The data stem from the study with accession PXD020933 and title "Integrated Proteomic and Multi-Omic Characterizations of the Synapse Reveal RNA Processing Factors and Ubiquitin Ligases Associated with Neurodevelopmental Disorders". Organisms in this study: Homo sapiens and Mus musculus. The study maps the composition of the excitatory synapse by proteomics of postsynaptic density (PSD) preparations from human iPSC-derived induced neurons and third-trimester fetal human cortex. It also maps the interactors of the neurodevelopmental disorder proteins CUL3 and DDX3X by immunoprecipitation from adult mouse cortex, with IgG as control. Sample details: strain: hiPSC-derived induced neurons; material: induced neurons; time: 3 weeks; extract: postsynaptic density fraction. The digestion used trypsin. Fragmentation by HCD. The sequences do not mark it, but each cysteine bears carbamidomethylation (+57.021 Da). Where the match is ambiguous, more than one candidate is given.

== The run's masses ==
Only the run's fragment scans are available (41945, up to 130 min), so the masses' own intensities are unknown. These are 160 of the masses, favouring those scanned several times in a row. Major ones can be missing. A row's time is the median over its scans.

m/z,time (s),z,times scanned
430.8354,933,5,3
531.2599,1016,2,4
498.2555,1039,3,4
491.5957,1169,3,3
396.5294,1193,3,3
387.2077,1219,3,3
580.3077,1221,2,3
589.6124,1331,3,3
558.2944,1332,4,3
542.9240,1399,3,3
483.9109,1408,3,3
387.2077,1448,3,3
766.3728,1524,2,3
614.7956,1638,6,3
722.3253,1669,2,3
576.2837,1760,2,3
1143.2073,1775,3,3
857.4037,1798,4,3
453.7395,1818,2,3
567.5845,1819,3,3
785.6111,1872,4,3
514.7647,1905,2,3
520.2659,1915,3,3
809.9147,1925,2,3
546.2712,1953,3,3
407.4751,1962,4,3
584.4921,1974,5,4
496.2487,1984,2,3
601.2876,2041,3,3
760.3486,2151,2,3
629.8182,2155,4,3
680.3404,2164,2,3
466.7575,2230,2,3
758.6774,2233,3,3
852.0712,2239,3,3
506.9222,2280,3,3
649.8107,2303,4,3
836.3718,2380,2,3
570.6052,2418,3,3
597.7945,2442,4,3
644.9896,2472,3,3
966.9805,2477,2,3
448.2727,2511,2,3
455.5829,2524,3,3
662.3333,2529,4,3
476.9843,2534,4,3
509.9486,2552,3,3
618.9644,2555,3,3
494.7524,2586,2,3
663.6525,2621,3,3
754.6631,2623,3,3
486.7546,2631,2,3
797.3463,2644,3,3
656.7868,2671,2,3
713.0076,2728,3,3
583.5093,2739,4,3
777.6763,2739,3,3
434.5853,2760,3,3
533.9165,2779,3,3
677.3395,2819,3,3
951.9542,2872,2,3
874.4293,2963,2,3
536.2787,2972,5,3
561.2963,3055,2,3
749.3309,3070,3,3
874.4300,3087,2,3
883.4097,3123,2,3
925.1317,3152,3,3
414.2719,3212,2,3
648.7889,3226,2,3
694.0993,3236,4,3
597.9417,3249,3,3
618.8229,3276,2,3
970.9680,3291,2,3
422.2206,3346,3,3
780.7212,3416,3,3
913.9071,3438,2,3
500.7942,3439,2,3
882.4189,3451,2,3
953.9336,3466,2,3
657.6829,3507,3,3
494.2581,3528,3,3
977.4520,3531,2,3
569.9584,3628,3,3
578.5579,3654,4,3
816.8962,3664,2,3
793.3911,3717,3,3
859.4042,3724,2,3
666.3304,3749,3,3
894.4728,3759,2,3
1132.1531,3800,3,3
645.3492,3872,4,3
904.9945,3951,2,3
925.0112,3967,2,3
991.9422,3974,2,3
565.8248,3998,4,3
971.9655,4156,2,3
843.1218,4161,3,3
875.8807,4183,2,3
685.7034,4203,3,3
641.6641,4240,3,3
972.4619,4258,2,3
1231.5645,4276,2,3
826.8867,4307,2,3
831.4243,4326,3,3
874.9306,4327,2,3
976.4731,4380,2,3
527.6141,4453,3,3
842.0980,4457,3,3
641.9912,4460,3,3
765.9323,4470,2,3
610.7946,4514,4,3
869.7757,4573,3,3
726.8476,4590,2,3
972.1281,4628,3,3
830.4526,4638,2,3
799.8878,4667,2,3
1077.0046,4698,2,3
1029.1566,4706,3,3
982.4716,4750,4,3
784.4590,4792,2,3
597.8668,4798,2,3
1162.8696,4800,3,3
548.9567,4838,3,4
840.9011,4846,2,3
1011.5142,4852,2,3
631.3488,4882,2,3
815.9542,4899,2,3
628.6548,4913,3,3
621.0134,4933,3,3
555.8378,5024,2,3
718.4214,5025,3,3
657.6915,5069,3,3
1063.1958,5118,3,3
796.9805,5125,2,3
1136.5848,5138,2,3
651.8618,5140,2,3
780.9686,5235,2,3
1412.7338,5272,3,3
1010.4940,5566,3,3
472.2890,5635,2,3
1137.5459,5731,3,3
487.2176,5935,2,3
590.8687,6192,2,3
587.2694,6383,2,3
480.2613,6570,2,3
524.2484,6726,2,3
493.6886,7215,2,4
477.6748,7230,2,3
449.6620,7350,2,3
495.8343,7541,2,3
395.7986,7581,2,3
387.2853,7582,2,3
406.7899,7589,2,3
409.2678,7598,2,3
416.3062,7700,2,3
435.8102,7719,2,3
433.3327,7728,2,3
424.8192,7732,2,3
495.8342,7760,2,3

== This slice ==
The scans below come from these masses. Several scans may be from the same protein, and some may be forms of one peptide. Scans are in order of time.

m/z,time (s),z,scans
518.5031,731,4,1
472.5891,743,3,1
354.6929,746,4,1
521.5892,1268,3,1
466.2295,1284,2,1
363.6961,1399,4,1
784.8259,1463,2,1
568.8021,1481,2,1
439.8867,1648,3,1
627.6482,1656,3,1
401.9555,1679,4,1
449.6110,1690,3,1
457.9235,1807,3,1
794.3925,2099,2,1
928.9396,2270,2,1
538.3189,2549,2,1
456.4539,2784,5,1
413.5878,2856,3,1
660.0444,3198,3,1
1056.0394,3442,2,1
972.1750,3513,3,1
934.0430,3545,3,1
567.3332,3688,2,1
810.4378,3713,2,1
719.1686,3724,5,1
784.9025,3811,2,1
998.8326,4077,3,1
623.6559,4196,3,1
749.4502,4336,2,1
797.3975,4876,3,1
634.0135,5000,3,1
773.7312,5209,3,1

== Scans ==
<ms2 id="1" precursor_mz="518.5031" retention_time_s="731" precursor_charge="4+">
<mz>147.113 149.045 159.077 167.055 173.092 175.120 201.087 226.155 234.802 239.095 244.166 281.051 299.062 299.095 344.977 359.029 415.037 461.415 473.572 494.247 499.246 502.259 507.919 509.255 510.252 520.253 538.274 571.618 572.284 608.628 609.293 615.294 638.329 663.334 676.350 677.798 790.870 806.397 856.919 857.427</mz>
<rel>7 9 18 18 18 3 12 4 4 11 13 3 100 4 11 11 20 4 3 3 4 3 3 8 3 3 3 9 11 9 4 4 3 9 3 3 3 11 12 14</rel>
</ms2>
Sequence: SAAETSAQHAEKDNQMKPK
How sure: very likely
Close rivals: none close
Identified fragments:
y1: 147.113
b2: 159.077
y2-H2O: 226.155
y2: 244.166
y15^3: 571.618
y11^2: 663.334
y14^2: 806.397
y15^2: 856.919
y15^2 M+1: 857.427

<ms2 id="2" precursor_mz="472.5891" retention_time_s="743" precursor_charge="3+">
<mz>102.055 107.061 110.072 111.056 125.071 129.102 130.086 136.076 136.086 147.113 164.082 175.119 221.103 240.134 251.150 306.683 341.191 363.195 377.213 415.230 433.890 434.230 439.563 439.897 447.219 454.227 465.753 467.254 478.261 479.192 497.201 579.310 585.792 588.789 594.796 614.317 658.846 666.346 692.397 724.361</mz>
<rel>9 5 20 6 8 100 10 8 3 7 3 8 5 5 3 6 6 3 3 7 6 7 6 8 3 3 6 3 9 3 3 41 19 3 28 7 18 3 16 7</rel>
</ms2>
Sequence: VKEETHITTTTR
How sure: near certain
Close rivals: none close
Identified fragments:
imm. E: 102.055
imm. H: 110.072
y1: 175.119
internal-HI: 251.150
y3: 377.213
y7^2: 415.230
y11^3: 439.563
y11^3 M+1: 439.897
y8^2: 465.753
y4: 478.261
internal-EETH: 497.201
y5: 579.310
y10-H2O^2: 585.792
y10^2: 594.796
y11^2: 658.846
y6: 692.397
b6: 724.361

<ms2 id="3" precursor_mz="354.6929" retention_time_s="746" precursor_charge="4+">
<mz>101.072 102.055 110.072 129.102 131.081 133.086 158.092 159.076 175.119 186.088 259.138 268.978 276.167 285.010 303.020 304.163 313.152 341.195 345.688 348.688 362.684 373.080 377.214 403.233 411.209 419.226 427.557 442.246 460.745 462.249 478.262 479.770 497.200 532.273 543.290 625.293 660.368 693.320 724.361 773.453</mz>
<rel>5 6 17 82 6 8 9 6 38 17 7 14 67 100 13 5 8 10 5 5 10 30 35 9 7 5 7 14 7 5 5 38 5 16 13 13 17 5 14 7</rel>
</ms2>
Same neutral mass as scan 2, in a different charge state and at about the same time. Recurring here: scan 2's b6, y1, y3 and y4.
Sequence: VKEETHITTTTR
How sure: near certain
Close rivals: none close
Identified fragments:
imm. E: 102.055
imm. H: 110.072
y1-NH3: 158.092
y1: 175.119
y2-NH3: 259.138
y2: 276.167
b6^2: 362.684
y3: 377.214
b7^2: 419.226
b8-H2O^2: 460.745
y4: 478.262
internal-EETH: 497.200
b6: 724.361
Apparently also in the isolation window: TGQIKEVER [z=3] - b2 159.076, y2 304.163, y3 403.233, y4 532.273, y5 660.368, y6 773.453

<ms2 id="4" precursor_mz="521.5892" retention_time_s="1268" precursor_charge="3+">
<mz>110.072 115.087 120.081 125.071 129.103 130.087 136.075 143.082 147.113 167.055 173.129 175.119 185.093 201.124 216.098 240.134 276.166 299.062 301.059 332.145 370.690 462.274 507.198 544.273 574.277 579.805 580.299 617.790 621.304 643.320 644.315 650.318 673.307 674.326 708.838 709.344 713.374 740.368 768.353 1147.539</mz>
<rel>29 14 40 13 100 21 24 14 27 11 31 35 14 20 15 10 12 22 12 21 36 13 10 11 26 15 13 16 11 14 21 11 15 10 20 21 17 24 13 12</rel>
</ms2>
Sequence: LSQSPDSNLCDKAK
How sure: very likely
Close rivals: none close
Identified fragments:
y1-H2O: 129.103
y1-NH3: 130.087
y1: 147.113
a2: 173.129
b2: 201.124
y10^2: 574.277
y11^2: 617.790
y5: 621.304
b12^2: 673.307
y10: 1147.539

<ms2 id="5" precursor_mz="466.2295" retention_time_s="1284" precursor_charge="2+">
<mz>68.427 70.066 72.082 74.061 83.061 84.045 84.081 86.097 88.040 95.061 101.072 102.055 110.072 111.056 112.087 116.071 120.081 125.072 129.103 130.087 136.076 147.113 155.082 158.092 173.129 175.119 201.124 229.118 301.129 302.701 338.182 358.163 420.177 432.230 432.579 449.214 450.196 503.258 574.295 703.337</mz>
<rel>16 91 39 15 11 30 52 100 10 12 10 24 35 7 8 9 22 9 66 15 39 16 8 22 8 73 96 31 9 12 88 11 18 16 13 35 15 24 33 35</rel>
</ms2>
Sequence: DLEAAGAER
How sure: near certain
Close rivals: none close
Identified fragments:
imm. E-H2O: 84.045
imm. L/I: 86.097
a1: 88.040
imm. E: 102.055
imm. R-NH3: 112.087
y1-NH3: 158.092
y1: 175.119
a2: 201.124
b2: 229.118
b3: 358.163
y5: 503.258
y6: 574.295
y7: 703.337

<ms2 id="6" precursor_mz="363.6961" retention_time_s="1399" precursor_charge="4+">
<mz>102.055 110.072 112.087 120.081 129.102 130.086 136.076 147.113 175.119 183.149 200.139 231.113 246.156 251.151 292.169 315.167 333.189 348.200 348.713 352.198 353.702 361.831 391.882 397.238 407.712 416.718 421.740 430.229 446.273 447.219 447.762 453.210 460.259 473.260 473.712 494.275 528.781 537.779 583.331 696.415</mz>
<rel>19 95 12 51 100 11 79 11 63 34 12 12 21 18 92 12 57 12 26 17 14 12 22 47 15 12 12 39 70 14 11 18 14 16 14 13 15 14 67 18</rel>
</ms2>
Sequence: AKDDQTPLHISAR
How sure: near certain
Close rivals: none close
Identified fragments:
imm. H: 110.072
imm. R-NH3: 112.087
y1: 175.119
b2: 200.139
y2: 246.156
internal-LH: 251.151
y5^2: 292.169
b3: 315.167
y3: 333.189
y6^2: 348.713
y7^2: 397.238
y4: 446.273
y8^2: 447.762
y5: 583.331
y6: 696.415

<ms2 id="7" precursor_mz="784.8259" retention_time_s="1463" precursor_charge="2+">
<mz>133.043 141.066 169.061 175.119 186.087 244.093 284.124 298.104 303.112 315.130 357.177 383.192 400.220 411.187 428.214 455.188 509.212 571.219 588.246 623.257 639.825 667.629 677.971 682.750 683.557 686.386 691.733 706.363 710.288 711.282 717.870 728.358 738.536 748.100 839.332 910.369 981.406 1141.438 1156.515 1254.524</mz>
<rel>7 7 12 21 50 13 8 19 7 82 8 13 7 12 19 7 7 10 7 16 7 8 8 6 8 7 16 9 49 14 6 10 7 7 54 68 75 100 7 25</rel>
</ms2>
Sequence: ANELCAAESNCSSR
How sure: near certain
Close rivals: none close
Identified fragments:
imm. C(cam): 133.043
b2-NH3: 169.061
y1: 175.119
b2: 186.087
internal-NE: 244.093
b3-NH3: 298.104
internal-CAA: 303.112
b3: 315.130
internal-NEL: 357.177
a4: 400.220
b4-NH3: 411.187
b4: 428.214
y4: 509.212
y10^2: 571.219
b5: 588.246
y5: 623.257
y6: 710.288
y7: 839.332
y8: 910.369
y9: 981.406
y10: 1141.438
y11: 1254.524

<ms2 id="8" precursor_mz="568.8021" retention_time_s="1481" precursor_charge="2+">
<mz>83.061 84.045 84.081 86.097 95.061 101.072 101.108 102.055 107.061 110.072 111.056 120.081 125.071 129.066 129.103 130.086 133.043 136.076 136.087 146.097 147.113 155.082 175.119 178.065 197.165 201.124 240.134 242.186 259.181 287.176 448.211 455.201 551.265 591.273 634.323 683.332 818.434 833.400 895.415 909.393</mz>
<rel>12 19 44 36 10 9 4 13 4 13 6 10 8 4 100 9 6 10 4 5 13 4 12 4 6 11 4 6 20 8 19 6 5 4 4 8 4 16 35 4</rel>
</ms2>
Sequence: KLPDSNSFTK
How sure: very likely
Close rivals: none close
Identified fragments:
imm. K-NH3: 84.081
imm. L/I: 86.097
a1: 101.108
imm. F: 120.081
y1-H2O: 129.103
y1-NH3: 130.086
y1: 147.113
b2: 242.186
y8^2: 448.211
y6: 683.332
y8: 895.415

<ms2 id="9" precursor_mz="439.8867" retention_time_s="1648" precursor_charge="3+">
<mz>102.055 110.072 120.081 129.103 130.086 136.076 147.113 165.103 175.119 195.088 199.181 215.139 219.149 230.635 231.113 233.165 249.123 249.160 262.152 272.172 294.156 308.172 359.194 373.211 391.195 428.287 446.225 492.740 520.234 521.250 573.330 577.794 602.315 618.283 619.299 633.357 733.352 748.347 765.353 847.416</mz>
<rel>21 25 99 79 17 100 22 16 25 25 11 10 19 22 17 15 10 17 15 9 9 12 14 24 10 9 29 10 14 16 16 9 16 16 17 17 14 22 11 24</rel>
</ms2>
Sequence: YLGHVEVEESR
How sure: near certain
Close rivals: none close
Identified fragments:
imm. E: 102.055
imm. H: 110.072
imm. Y: 136.076
y1: 175.119
a2: 249.160
y2: 262.152
internal-GHV: 294.156
internal-LGH: 308.172
y3: 391.195
y8^2: 492.740
y4: 520.234
y9^2: 521.250
y10^2: 577.794
y5: 619.299
y6: 748.347
y7: 847.416

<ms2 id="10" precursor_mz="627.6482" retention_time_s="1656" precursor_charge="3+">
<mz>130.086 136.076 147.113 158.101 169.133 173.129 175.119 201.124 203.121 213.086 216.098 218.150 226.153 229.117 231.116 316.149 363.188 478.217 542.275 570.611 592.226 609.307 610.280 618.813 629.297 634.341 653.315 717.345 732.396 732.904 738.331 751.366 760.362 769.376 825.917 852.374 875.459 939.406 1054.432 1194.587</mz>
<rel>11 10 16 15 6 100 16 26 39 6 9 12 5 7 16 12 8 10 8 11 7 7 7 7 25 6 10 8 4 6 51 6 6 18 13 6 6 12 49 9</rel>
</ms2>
Sequence: MVLSQQTEDSKSTVEAK
How sure: very likely
Close rivals: none close
Identified fragments:
y1-NH3: 130.086
y1: 147.113
y2-NH3: 201.124
a2: 203.121
y2: 218.150
b2: 231.116
y6: 634.341
y12-NH3^2: 653.315
y13-NH3^2: 717.345
y14-H2O^2: 760.362
y14^2: 769.376
y15^2: 825.917
y16^2: 875.459
y11: 1194.587
Apparently also in the isolation window: SIDSNPYDTDK [z=2] - b3 316.149, y3 363.188, y4 478.217, y6 738.331, y7 852.374, y8 939.406, y9 1054.432

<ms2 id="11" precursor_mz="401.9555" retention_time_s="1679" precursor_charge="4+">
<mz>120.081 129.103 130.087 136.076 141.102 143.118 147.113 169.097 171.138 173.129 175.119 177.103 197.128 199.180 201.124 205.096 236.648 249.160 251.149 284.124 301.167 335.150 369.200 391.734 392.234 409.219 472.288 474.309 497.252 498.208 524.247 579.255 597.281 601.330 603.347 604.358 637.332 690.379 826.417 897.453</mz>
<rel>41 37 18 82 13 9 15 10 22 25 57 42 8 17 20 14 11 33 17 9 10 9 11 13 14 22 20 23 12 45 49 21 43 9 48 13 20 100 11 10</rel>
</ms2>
Sequence: LHSCLPADTLQGHR
How sure: near certain
Close rivals: none close
Identified fragments:
y1: 175.119
b2: 251.149
y3: 369.200
y4: 497.252
b4: 498.208
y7: 826.417
y8: 897.453

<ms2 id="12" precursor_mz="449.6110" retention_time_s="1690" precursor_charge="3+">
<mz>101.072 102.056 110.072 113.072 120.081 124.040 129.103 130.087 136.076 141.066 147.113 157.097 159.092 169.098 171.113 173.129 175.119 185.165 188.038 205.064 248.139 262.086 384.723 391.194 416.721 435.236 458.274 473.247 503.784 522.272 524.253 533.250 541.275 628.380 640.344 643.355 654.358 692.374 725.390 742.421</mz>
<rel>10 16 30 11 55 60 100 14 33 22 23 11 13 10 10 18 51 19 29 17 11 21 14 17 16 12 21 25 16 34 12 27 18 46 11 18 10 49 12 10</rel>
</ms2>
Sequence: VLKPAIALQEHK
How sure: very likely
Close rivals: none close
Identified fragments:
imm. Q: 101.072
imm. E: 102.056
imm. H: 110.072
y1-H2O: 129.103
y1-NH3: 130.087
y1: 147.113
a2: 185.165
y9^2: 503.784
y4-NH3: 524.253
y4: 541.275
y5: 654.358
y6: 725.390

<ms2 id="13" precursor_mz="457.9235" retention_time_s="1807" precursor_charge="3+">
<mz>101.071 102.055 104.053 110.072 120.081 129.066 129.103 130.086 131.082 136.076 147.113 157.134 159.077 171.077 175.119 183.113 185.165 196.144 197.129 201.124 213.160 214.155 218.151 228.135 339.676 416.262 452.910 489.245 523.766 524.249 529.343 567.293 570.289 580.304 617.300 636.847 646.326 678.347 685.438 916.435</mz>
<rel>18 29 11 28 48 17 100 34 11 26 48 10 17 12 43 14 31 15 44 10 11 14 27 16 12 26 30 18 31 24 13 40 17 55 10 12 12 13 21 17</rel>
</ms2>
Sequence: KQEEVSAAIIQR
How sure: likely
Close rivals: VPLRETAQKDSK - long shot
More than one sequence is compatible with the scan.
Identified fragments (top candidate):
imm. Q: 101.071
imm. E: 102.055
b2-H2O^2: 120.081
y1: 175.119
y3: 416.262
y4: 529.343

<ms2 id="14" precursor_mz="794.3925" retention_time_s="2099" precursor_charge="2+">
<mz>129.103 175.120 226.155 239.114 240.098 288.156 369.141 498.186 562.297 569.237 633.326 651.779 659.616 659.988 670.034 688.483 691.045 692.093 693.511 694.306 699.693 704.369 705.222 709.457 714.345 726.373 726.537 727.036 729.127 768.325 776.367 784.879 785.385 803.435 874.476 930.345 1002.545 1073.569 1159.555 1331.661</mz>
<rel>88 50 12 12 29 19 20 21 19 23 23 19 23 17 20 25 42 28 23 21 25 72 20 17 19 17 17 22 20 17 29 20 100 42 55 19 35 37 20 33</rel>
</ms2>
Sequence: QQEEAQAVAAASAASR
How sure: near certain
Close rivals: none close
Identified fragments:
y1: 175.120
b2-H2O: 239.114
b2-NH3: 240.098
b3-NH3: 369.141
b4-NH3: 498.186
y6: 562.297
y7: 633.326
y8: 704.369
b7-NH3: 768.325
precursor-H2O^2: 785.385
y9: 803.435
y10: 874.476
y11: 1002.545
y12: 1073.569
y14: 1331.661

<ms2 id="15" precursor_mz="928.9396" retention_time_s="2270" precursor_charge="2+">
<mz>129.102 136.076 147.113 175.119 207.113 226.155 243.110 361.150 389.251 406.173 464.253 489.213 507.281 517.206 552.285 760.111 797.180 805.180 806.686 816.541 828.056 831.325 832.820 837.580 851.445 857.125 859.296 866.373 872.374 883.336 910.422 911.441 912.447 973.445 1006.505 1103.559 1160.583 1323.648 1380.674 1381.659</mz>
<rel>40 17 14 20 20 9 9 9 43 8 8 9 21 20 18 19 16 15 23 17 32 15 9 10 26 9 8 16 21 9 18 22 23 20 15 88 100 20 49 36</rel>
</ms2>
Sequence: AYNGAGYGPPSSEVSATTK
How sure: very likely
Close rivals: none close
Identified fragments:
y1-H2O: 129.102
imm. Y: 136.076
y1: 147.113
a2: 207.113
internal-NGA: 243.110
b4: 406.173
y5: 507.281
b6-NH3: 517.206
y11^2: 552.285
y10: 1006.505
y11: 1103.559
y12: 1160.583
y13: 1323.648
y14: 1380.674

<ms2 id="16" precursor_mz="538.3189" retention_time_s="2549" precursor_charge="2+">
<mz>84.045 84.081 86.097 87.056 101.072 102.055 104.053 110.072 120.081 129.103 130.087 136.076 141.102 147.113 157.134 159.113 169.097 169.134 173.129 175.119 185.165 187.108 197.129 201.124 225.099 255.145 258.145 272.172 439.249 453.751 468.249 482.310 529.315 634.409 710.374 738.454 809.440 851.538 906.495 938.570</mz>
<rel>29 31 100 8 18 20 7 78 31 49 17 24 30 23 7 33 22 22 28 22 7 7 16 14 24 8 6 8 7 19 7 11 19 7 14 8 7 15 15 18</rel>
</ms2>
Sequence: not identified

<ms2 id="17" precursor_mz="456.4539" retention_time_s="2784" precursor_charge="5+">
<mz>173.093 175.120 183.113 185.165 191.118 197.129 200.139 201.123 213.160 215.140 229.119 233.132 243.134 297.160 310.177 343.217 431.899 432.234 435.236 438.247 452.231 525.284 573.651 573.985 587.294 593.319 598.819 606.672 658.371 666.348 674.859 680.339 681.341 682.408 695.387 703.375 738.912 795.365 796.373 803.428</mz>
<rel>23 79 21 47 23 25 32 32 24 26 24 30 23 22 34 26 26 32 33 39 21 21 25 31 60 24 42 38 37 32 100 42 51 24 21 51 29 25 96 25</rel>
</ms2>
Sequence: FAELVLEKPLDREQQAVHR
How sure: very likely
Close rivals: none close
Identified fragments:
y1: 175.120
a2: 191.118
y4-NH3^2: 233.132
y5-NH3^2: 297.160
y14^3: 573.651
y14^3 M+1: 573.985
y5-NH3: 593.319
y15^3: 606.672
y11-NH3^2: 666.348
y11^2: 674.859
y12^2: 738.912
y13^2: 803.428

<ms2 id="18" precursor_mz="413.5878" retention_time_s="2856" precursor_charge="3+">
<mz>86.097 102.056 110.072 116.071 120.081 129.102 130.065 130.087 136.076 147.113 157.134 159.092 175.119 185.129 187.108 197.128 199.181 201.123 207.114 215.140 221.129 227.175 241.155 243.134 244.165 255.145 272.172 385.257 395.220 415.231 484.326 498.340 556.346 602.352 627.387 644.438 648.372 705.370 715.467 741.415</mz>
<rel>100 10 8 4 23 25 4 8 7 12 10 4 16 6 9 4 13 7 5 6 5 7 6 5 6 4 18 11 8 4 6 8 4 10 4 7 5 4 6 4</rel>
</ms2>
Sequence: IKAIGEELLPR
How sure: near certain
Close rivals: none close
Identified fragments:
imm. L/I: 86.097
imm. E: 102.056
internal-AI-CO: 157.134
y1: 175.119
internal-AI: 185.129
internal-LL-CO: 199.181
internal-EL-CO: 215.140
internal-LL: 227.175
internal-EL: 243.134
y2-NH3: 255.145
y2: 272.172
y3: 385.257
y4: 498.340
y5: 627.387
b7: 741.415

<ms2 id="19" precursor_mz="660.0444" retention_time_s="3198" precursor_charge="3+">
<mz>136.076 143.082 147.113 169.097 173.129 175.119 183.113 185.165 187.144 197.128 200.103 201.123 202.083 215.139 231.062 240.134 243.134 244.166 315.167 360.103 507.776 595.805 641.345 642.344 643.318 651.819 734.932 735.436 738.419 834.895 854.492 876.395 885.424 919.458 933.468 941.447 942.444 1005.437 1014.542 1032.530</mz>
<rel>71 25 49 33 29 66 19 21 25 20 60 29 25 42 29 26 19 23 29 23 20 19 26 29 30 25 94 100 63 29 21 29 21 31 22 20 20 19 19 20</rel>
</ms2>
Sequence: AAGAPAAPPAPAALLPGPPKDK
How sure: very likely
Close rivals: none close
Identified fragments:
b2: 143.082
y1: 147.113
b3: 200.103
internal-APA: 240.134
y15^2: 734.932
y15^2 M+1: 735.436
y7: 738.419
y18^2: 854.492
b13: 1014.542

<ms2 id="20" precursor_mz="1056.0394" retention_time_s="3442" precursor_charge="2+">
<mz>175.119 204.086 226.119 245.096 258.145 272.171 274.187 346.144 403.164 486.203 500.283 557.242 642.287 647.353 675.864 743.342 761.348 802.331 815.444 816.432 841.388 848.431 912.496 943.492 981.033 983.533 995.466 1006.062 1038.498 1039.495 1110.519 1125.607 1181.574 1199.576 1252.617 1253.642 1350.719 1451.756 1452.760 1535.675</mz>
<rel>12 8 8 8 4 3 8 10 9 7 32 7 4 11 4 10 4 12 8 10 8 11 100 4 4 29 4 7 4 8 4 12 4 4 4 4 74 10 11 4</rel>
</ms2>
Sequence: SVATGPM[Oxidation]TPQAAAPPAFPEVR
How sure: near certain
Close rivals: none close
Identified fragments:
y1: 175.119
internal-PQ: 226.119
internal-PM[Oxidation]: 245.096
b3: 258.145
y2: 274.187
internal-PM[Oxidation]T: 346.144
internal-TGPM[Oxidation]: 403.164
y4: 500.283
b7-H2O: 642.287
y5: 647.353
y13^2: 675.864
b8-H2O: 743.342
b8: 761.348
y7: 815.444
y16-CH4SO^2: 816.432
y16^2: 848.431
y8: 912.496
y9: 983.533
b11-H2O: 1039.495
b12-H2O: 1110.519
y11: 1125.607
b13-H2O: 1181.574
b13: 1199.576
y13: 1350.719
y14: 1451.756
y14 M+1: 1452.760

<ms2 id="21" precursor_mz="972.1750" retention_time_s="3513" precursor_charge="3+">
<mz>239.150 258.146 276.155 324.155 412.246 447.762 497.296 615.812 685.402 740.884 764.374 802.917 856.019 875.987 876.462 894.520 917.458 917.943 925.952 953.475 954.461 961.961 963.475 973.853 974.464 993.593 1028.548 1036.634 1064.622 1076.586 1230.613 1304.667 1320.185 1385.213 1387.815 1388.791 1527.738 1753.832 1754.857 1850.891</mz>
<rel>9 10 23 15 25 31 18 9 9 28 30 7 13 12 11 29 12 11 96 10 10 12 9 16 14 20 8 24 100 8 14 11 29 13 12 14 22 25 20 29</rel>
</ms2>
Sequence: VRPGSALAAAVAPPEPAEPVRDVSWDEK
How sure: very likely
Close rivals: none close
Identified fragments:
b2-NH3: 239.150
y2-H2O: 258.146
y2: 276.155
internal-PPE: 324.155
b9^2: 412.246
b10^2: 447.762
b11^2: 497.296
y10^2: 615.812
y13^2: 764.374
b10: 894.520
y16^2: 925.952
b11: 993.593
a12: 1036.634
b12: 1064.622
b22^2: 1076.586
y10: 1230.613
b26^2: 1320.185
y13: 1527.738
y15: 1753.832
y16: 1850.891

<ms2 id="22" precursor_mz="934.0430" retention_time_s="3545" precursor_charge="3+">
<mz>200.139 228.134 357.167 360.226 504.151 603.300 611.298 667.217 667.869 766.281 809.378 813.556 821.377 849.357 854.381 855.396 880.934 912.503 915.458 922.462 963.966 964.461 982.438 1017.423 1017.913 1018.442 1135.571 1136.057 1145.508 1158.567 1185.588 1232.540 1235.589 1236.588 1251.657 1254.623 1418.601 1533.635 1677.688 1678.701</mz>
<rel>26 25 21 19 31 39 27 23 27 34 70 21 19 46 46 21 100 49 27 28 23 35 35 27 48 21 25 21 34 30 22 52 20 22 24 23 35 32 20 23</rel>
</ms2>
Sequence: CNNDYVPVCGSN[Deamidated]GESYQNECYLR via the M+1 peak
How sure: very likely
Close rivals: none close
Identified fragments:
b4: 504.151
y4: 611.298
b5: 667.217
b6: 766.281
y6: 854.381
y7: 982.438
y17^2: 1017.423
y8: 1145.508
y9: 1232.540
y11: 1418.601
y12: 1533.635
y14: 1677.688
y14 M+1: 1678.701

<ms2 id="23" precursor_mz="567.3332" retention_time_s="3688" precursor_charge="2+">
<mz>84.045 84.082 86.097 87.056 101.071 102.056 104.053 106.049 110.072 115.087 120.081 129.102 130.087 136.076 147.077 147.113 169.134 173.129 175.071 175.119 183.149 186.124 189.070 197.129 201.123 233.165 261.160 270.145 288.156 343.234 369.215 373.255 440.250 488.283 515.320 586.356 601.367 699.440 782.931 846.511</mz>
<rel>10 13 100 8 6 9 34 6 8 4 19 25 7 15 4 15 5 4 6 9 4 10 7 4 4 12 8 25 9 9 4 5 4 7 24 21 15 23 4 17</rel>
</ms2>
Sequence: SSLFLAPSALK
How sure: near certain
Close rivals: none close
Identified fragments:
imm. K-NH3: 84.082
imm. L/I: 86.097
imm. F: 120.081
y1-H2O: 129.102
y1-NH3: 130.087
a2: 147.077
y1: 147.113
internal-SL-CO: 173.129
b2: 175.071
internal-SL: 201.123
internal-LF-CO: 233.165
internal-LF: 261.160
b3-H2O: 270.145
b3: 288.156
internal-LAPS: 369.215
y5: 515.320
y6: 586.356
y7: 699.440
y8: 846.511

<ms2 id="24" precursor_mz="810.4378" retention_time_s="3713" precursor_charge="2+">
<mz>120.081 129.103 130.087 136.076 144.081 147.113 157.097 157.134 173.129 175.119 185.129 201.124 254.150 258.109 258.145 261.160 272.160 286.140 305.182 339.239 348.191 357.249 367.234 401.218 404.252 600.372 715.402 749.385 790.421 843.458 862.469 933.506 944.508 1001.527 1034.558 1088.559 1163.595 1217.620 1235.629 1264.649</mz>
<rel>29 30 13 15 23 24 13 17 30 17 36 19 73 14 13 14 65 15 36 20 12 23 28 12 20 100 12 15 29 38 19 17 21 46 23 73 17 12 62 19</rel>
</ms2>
Sequence: LASIFSGTGADPVVSAK
How sure: near certain
Close rivals: none close
Identified fragments:
imm. F: 120.081
y1-H2O: 129.103
y1-NH3: 130.087
y1: 147.113
a2: 157.134
b2: 185.129
y2-NH3: 201.124
b3-H2O: 254.150
internal-VSA: 258.145
internal-IF: 261.160
b3: 272.160
y3: 305.182
internal-SIF: 348.191
b4-H2O: 367.234
y4: 404.252
y6: 600.372
y7: 715.402
y9: 843.458
y10: 944.508
y11: 1001.527
y12: 1088.559
y13-H2O: 1217.620
y13: 1235.629
Apparently also in the isolation window: VGEATETALTCLVEK [z=2] - b2 157.097, b3 286.140, y6 749.385, y7 862.469, y8 933.506, y9 1034.558, y10 1163.595, y11 1264.649

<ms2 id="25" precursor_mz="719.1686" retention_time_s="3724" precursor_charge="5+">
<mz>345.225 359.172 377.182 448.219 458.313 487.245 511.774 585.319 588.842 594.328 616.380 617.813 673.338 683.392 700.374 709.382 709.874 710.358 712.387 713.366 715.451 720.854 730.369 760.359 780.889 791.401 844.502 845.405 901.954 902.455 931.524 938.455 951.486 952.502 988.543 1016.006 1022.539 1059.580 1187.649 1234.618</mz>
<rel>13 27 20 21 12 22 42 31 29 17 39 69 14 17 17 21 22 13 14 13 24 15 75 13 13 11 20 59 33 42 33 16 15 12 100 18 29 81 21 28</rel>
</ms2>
Sequence: RPPLKEFFVDDSEEIVEVPQPDPNQPKPEGR via the M+3 peak
How sure: very likely
Close rivals: none close
Identified fragments:
y13^3: 487.245
y9^2: 511.774
y11^2: 617.813
y13^2: 730.369
b13^2: 780.889
b14^2: 845.405
b15^2: 901.954
b15^2 M+1: 902.455
b16^2: 951.486
b17^2: 1016.006
y9: 1022.539
y11: 1234.618

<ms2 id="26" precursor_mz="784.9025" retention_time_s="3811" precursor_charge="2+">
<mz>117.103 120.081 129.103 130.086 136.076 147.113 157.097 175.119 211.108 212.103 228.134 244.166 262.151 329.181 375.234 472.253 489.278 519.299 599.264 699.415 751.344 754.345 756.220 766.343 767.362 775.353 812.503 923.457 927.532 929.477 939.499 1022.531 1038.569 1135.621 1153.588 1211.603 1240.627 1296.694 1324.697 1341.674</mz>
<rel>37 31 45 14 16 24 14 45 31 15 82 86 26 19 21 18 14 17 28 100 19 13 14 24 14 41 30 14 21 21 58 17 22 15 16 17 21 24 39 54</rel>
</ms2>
Sequence: VQTSDVGSYICLVK
How sure: near certain
Close rivals: none close
Identified fragments:
y1-H2O: 129.103
y1-NH3: 130.086
imm. Y: 136.076
y1: 147.113
b2-NH3: 211.108
b2: 228.134
b3: 329.181
y4: 519.299
y8: 939.499
y9: 1038.569
y10: 1153.588
y11: 1240.627
y12: 1341.674

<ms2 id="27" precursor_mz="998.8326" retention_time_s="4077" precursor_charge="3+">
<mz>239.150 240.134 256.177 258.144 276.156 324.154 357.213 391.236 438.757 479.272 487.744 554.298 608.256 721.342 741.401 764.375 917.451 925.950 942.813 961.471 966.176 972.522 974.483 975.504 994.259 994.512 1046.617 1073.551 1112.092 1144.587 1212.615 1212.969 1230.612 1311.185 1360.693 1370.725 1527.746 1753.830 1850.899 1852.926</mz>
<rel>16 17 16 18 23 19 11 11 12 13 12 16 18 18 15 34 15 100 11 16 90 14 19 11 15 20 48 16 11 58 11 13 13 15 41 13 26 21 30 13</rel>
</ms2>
Against scan 21, this peptide measures about 79.97 Da heavier. The peaks in common include scan 21's y2, y10, y13, y13^2, y15, y16 and y16^2. Moved by the same mass, divided by the ion's charge: that scan's b10 to 974.483, b10^2 to 487.744, b11 to 1073.551, b12 to 1144.587.
Sequence: VRPGS[Phospho]ALAAAVAPPEPAEPVRDVSWDEK
How sure: likely
Close rivals: none close
Identified fragments:
b2-NH3: 239.150
b2: 256.177
y2-H2O: 258.144
y2: 276.156
internal-PPE: 324.154
b10-H3PO4^2: 438.757
b5-H3PO4: 479.272
b10^2: 487.744
y13^2: 764.375
y16^2: 925.950
y17^2: 961.471
precursor-H3PO4^3: 966.176
b10: 974.483
b12-H3PO4: 1046.617
b11: 1073.551
b12: 1144.587
y10: 1230.612
b26-H3PO4^2: 1311.185
y13: 1527.746
y15: 1753.830
y16: 1850.899

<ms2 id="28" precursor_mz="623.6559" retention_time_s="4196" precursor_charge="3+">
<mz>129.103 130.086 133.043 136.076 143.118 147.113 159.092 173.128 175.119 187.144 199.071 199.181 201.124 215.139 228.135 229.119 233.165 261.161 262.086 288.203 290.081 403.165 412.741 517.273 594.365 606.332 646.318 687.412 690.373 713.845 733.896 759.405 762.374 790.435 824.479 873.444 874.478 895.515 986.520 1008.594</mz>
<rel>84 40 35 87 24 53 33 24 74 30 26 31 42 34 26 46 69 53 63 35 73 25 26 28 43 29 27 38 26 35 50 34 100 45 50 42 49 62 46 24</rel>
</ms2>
Sequence: CELSGQWLAHAIQTVR
How sure: near certain
Close rivals: none close
Identified fragments:
a1: 133.043
imm. W: 159.092
y1: 175.119
a2: 262.086
b2: 290.081
b3: 403.165
y7^2: 412.741
y6: 687.412
y12^2: 690.373
y13^2: 733.896
y14^2: 790.435
y7: 824.479
y8: 895.515
y9: 1008.594

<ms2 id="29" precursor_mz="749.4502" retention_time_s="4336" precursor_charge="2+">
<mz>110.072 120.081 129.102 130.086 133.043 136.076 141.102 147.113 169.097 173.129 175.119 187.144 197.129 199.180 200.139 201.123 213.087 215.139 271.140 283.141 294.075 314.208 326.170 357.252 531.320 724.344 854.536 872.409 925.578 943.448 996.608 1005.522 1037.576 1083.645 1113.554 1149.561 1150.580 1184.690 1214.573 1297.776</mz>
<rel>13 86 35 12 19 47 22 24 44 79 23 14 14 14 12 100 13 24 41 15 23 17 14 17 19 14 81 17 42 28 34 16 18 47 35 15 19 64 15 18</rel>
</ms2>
Sequence: SIITSAAPLISSPLK
How sure: near certain
Close rivals: none close
Identified fragments:
y1-H2O: 129.102
y1-NH3: 130.086
internal-AP-CO: 141.102
y1: 147.113
internal-AP: 169.097
a2: 173.129
internal-IT-CO: 187.144
internal-IT-H2O: 197.129
b2: 201.123
internal-IT: 215.139
b3: 314.208
y3: 357.252
y5: 531.320
y8: 854.536
y9: 925.578
y10: 996.608
y11: 1083.645
y12: 1184.690
y13: 1297.776

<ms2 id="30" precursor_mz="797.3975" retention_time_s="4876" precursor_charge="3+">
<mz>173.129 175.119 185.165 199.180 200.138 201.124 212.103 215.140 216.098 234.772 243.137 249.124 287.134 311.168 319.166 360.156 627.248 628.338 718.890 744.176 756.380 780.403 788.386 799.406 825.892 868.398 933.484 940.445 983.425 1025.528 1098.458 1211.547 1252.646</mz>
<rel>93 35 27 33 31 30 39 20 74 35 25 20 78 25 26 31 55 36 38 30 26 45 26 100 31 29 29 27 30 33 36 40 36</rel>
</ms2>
Sequence: SQAVLEIPNVQLDDAGIYECR
How sure: very likely
Close rivals: none close
Identified fragments:
y1: 175.119
b2: 216.098
b3: 287.134
y4: 627.248
b6: 628.338
y7: 868.398
y8: 983.425
y9: 1098.458
y10: 1211.547

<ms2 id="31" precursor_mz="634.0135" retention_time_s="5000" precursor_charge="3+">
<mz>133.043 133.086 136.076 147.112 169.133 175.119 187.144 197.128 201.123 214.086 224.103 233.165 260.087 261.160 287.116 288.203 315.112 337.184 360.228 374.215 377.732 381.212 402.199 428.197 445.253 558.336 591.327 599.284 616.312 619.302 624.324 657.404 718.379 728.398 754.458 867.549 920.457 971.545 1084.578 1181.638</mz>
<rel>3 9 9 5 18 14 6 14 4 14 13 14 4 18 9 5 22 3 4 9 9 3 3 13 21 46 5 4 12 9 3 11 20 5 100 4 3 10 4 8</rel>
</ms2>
Sequence: unassigned

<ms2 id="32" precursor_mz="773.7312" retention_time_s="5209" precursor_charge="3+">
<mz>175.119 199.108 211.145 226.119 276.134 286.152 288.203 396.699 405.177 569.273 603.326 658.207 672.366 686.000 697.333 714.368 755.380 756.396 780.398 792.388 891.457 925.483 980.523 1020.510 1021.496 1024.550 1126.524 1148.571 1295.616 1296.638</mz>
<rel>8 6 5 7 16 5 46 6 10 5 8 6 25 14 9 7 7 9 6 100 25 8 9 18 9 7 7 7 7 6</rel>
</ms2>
Sequence: VWEQATPLVFQEVPYEDIR
How sure: near certain
Close rivals: none close
Identified fragments:
y1: 175.119
internal-TP: 199.108
internal-PL: 211.145
internal-FQ: 276.134
b2: 286.152
y2: 288.203
y6^2: 396.699
internal-FQE: 405.177
b6-H2O: 697.333
y6: 792.388
y7: 891.457
b8: 925.483
y8: 1020.510
b9: 1024.550
y9: 1148.571
y10: 1295.616

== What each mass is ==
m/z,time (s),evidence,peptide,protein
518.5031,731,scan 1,SAAETSAQHAEKDNQMKPK,ANK3
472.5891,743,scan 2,VKEETHITTTTR,ANK3
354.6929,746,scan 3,VKEETHITTTTR,ANK3
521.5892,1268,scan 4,LSQSPDSNLCDKAK,ARMC8
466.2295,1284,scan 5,DLEAAGAER,GPRIN1
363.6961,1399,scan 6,AKDDQTPLHISAR,ANK3
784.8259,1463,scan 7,ANELCAAESNCSSR,GFRA2
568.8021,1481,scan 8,KLPDSNSFTK,ANK3
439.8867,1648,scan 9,YLGHVEVEESR,NUMBL
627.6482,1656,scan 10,MVLSQQTEDSKSTVEAK,ANK3
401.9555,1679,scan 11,LHSCLPADTLQGHR,HIP1 (or a close relative)
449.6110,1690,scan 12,VLKPAIALQEHK,ANK3
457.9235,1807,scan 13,KQEEVSAAIIQR (uncertain),"SCN3A, if the peptide is right"
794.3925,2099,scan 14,QQEEAQAVAAASAASR,SCN3A
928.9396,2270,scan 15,AYNGAGYGPPSSEVSATTK,CNTN5
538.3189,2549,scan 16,unassigned,-
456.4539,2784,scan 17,FAELVLEKPLDREQQAVHR,PCDH10
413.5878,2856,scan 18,IKAIGEELLPR,HIP1
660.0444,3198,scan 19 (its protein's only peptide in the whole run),AAGAPAAPPAPAALLPGPPKDK,NYAP1 (rests on one peptide)
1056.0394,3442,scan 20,SVATGPM[Oxidation]TPQAAAPPAFPEVR,GPRIN1
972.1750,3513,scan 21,VRPGSALAAAVAPPEPAEPVRDVSWDEK,GPRIN1
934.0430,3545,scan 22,CNNDYVPVCGSN[Deamidated]GESYQNECYLR via the M+1 peak,TMEFF2
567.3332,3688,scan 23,SSLFLAPSALK,ANK3
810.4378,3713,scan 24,LASIFSGTGADPVVSAK,GFRA2
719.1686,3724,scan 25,RPPLKEFFVDDSEEIVEVPQPDPNQPKPEGR via the M+3 peak,DIP2B
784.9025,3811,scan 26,VQTSDVGSYICLVK,CNTN5
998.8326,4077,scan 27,VRPGS[Phospho]ALAAAVAPPEPAEPVRDVSWDEK (uncertain),"GPRIN1, if the peptide is right"
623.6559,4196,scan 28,CELSGQWLAHAIQTVR,EXOC2
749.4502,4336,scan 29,SIITSAAPLISSPLK,ANK3
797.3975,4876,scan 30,SQAVLEIPNVQLDDAGIYECR,CNTN5
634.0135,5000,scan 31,unassigned,-
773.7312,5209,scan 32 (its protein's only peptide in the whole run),VWEQATPLVFQEVPYEDIR,MMP15 (rests on one peptide)

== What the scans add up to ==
- Scans 1, 2, 3, 6, 8, 10, 12, 23 and 29: 8 peptides of Ankyrin-3 (ANK3, Q12955). These scans cover residues 496-508, 1662-1676, 1838-1847, 1878-1888, 2067-2078, 2240-2251, 2307-2325 and 2676-2692 of its 4377 residues.
- Scans 5, 20 and 21: 3 peptides of G protein-regulated inducer of neurite outgrowth 1 (GPRIN1, Q7Z2K8). These scans cover residues 767-775 and 870-918 of its 1008 residues. Scan 27 may belong here too.
- Scans 7 and 24: 2 peptides of GDNF family receptor alpha-2 (GFRA2, O00451). These scans cover residues 43-56 and 141-157 of its 464 residues.
- Scans 11 and 18: 2 peptides of Huntingtin-interacting protein 1 (HIP1, O00291). These scans cover residues 246-259 and 760-770 of its 1037 residues. 1 of the peptides could also come from a close relative.
- Scans 15, 26 and 30: 3 peptides of Contactin-5 (CNTN5, O94779). These scans cover residues 259-272, 350-370 and 952-970 of its 1100 residues.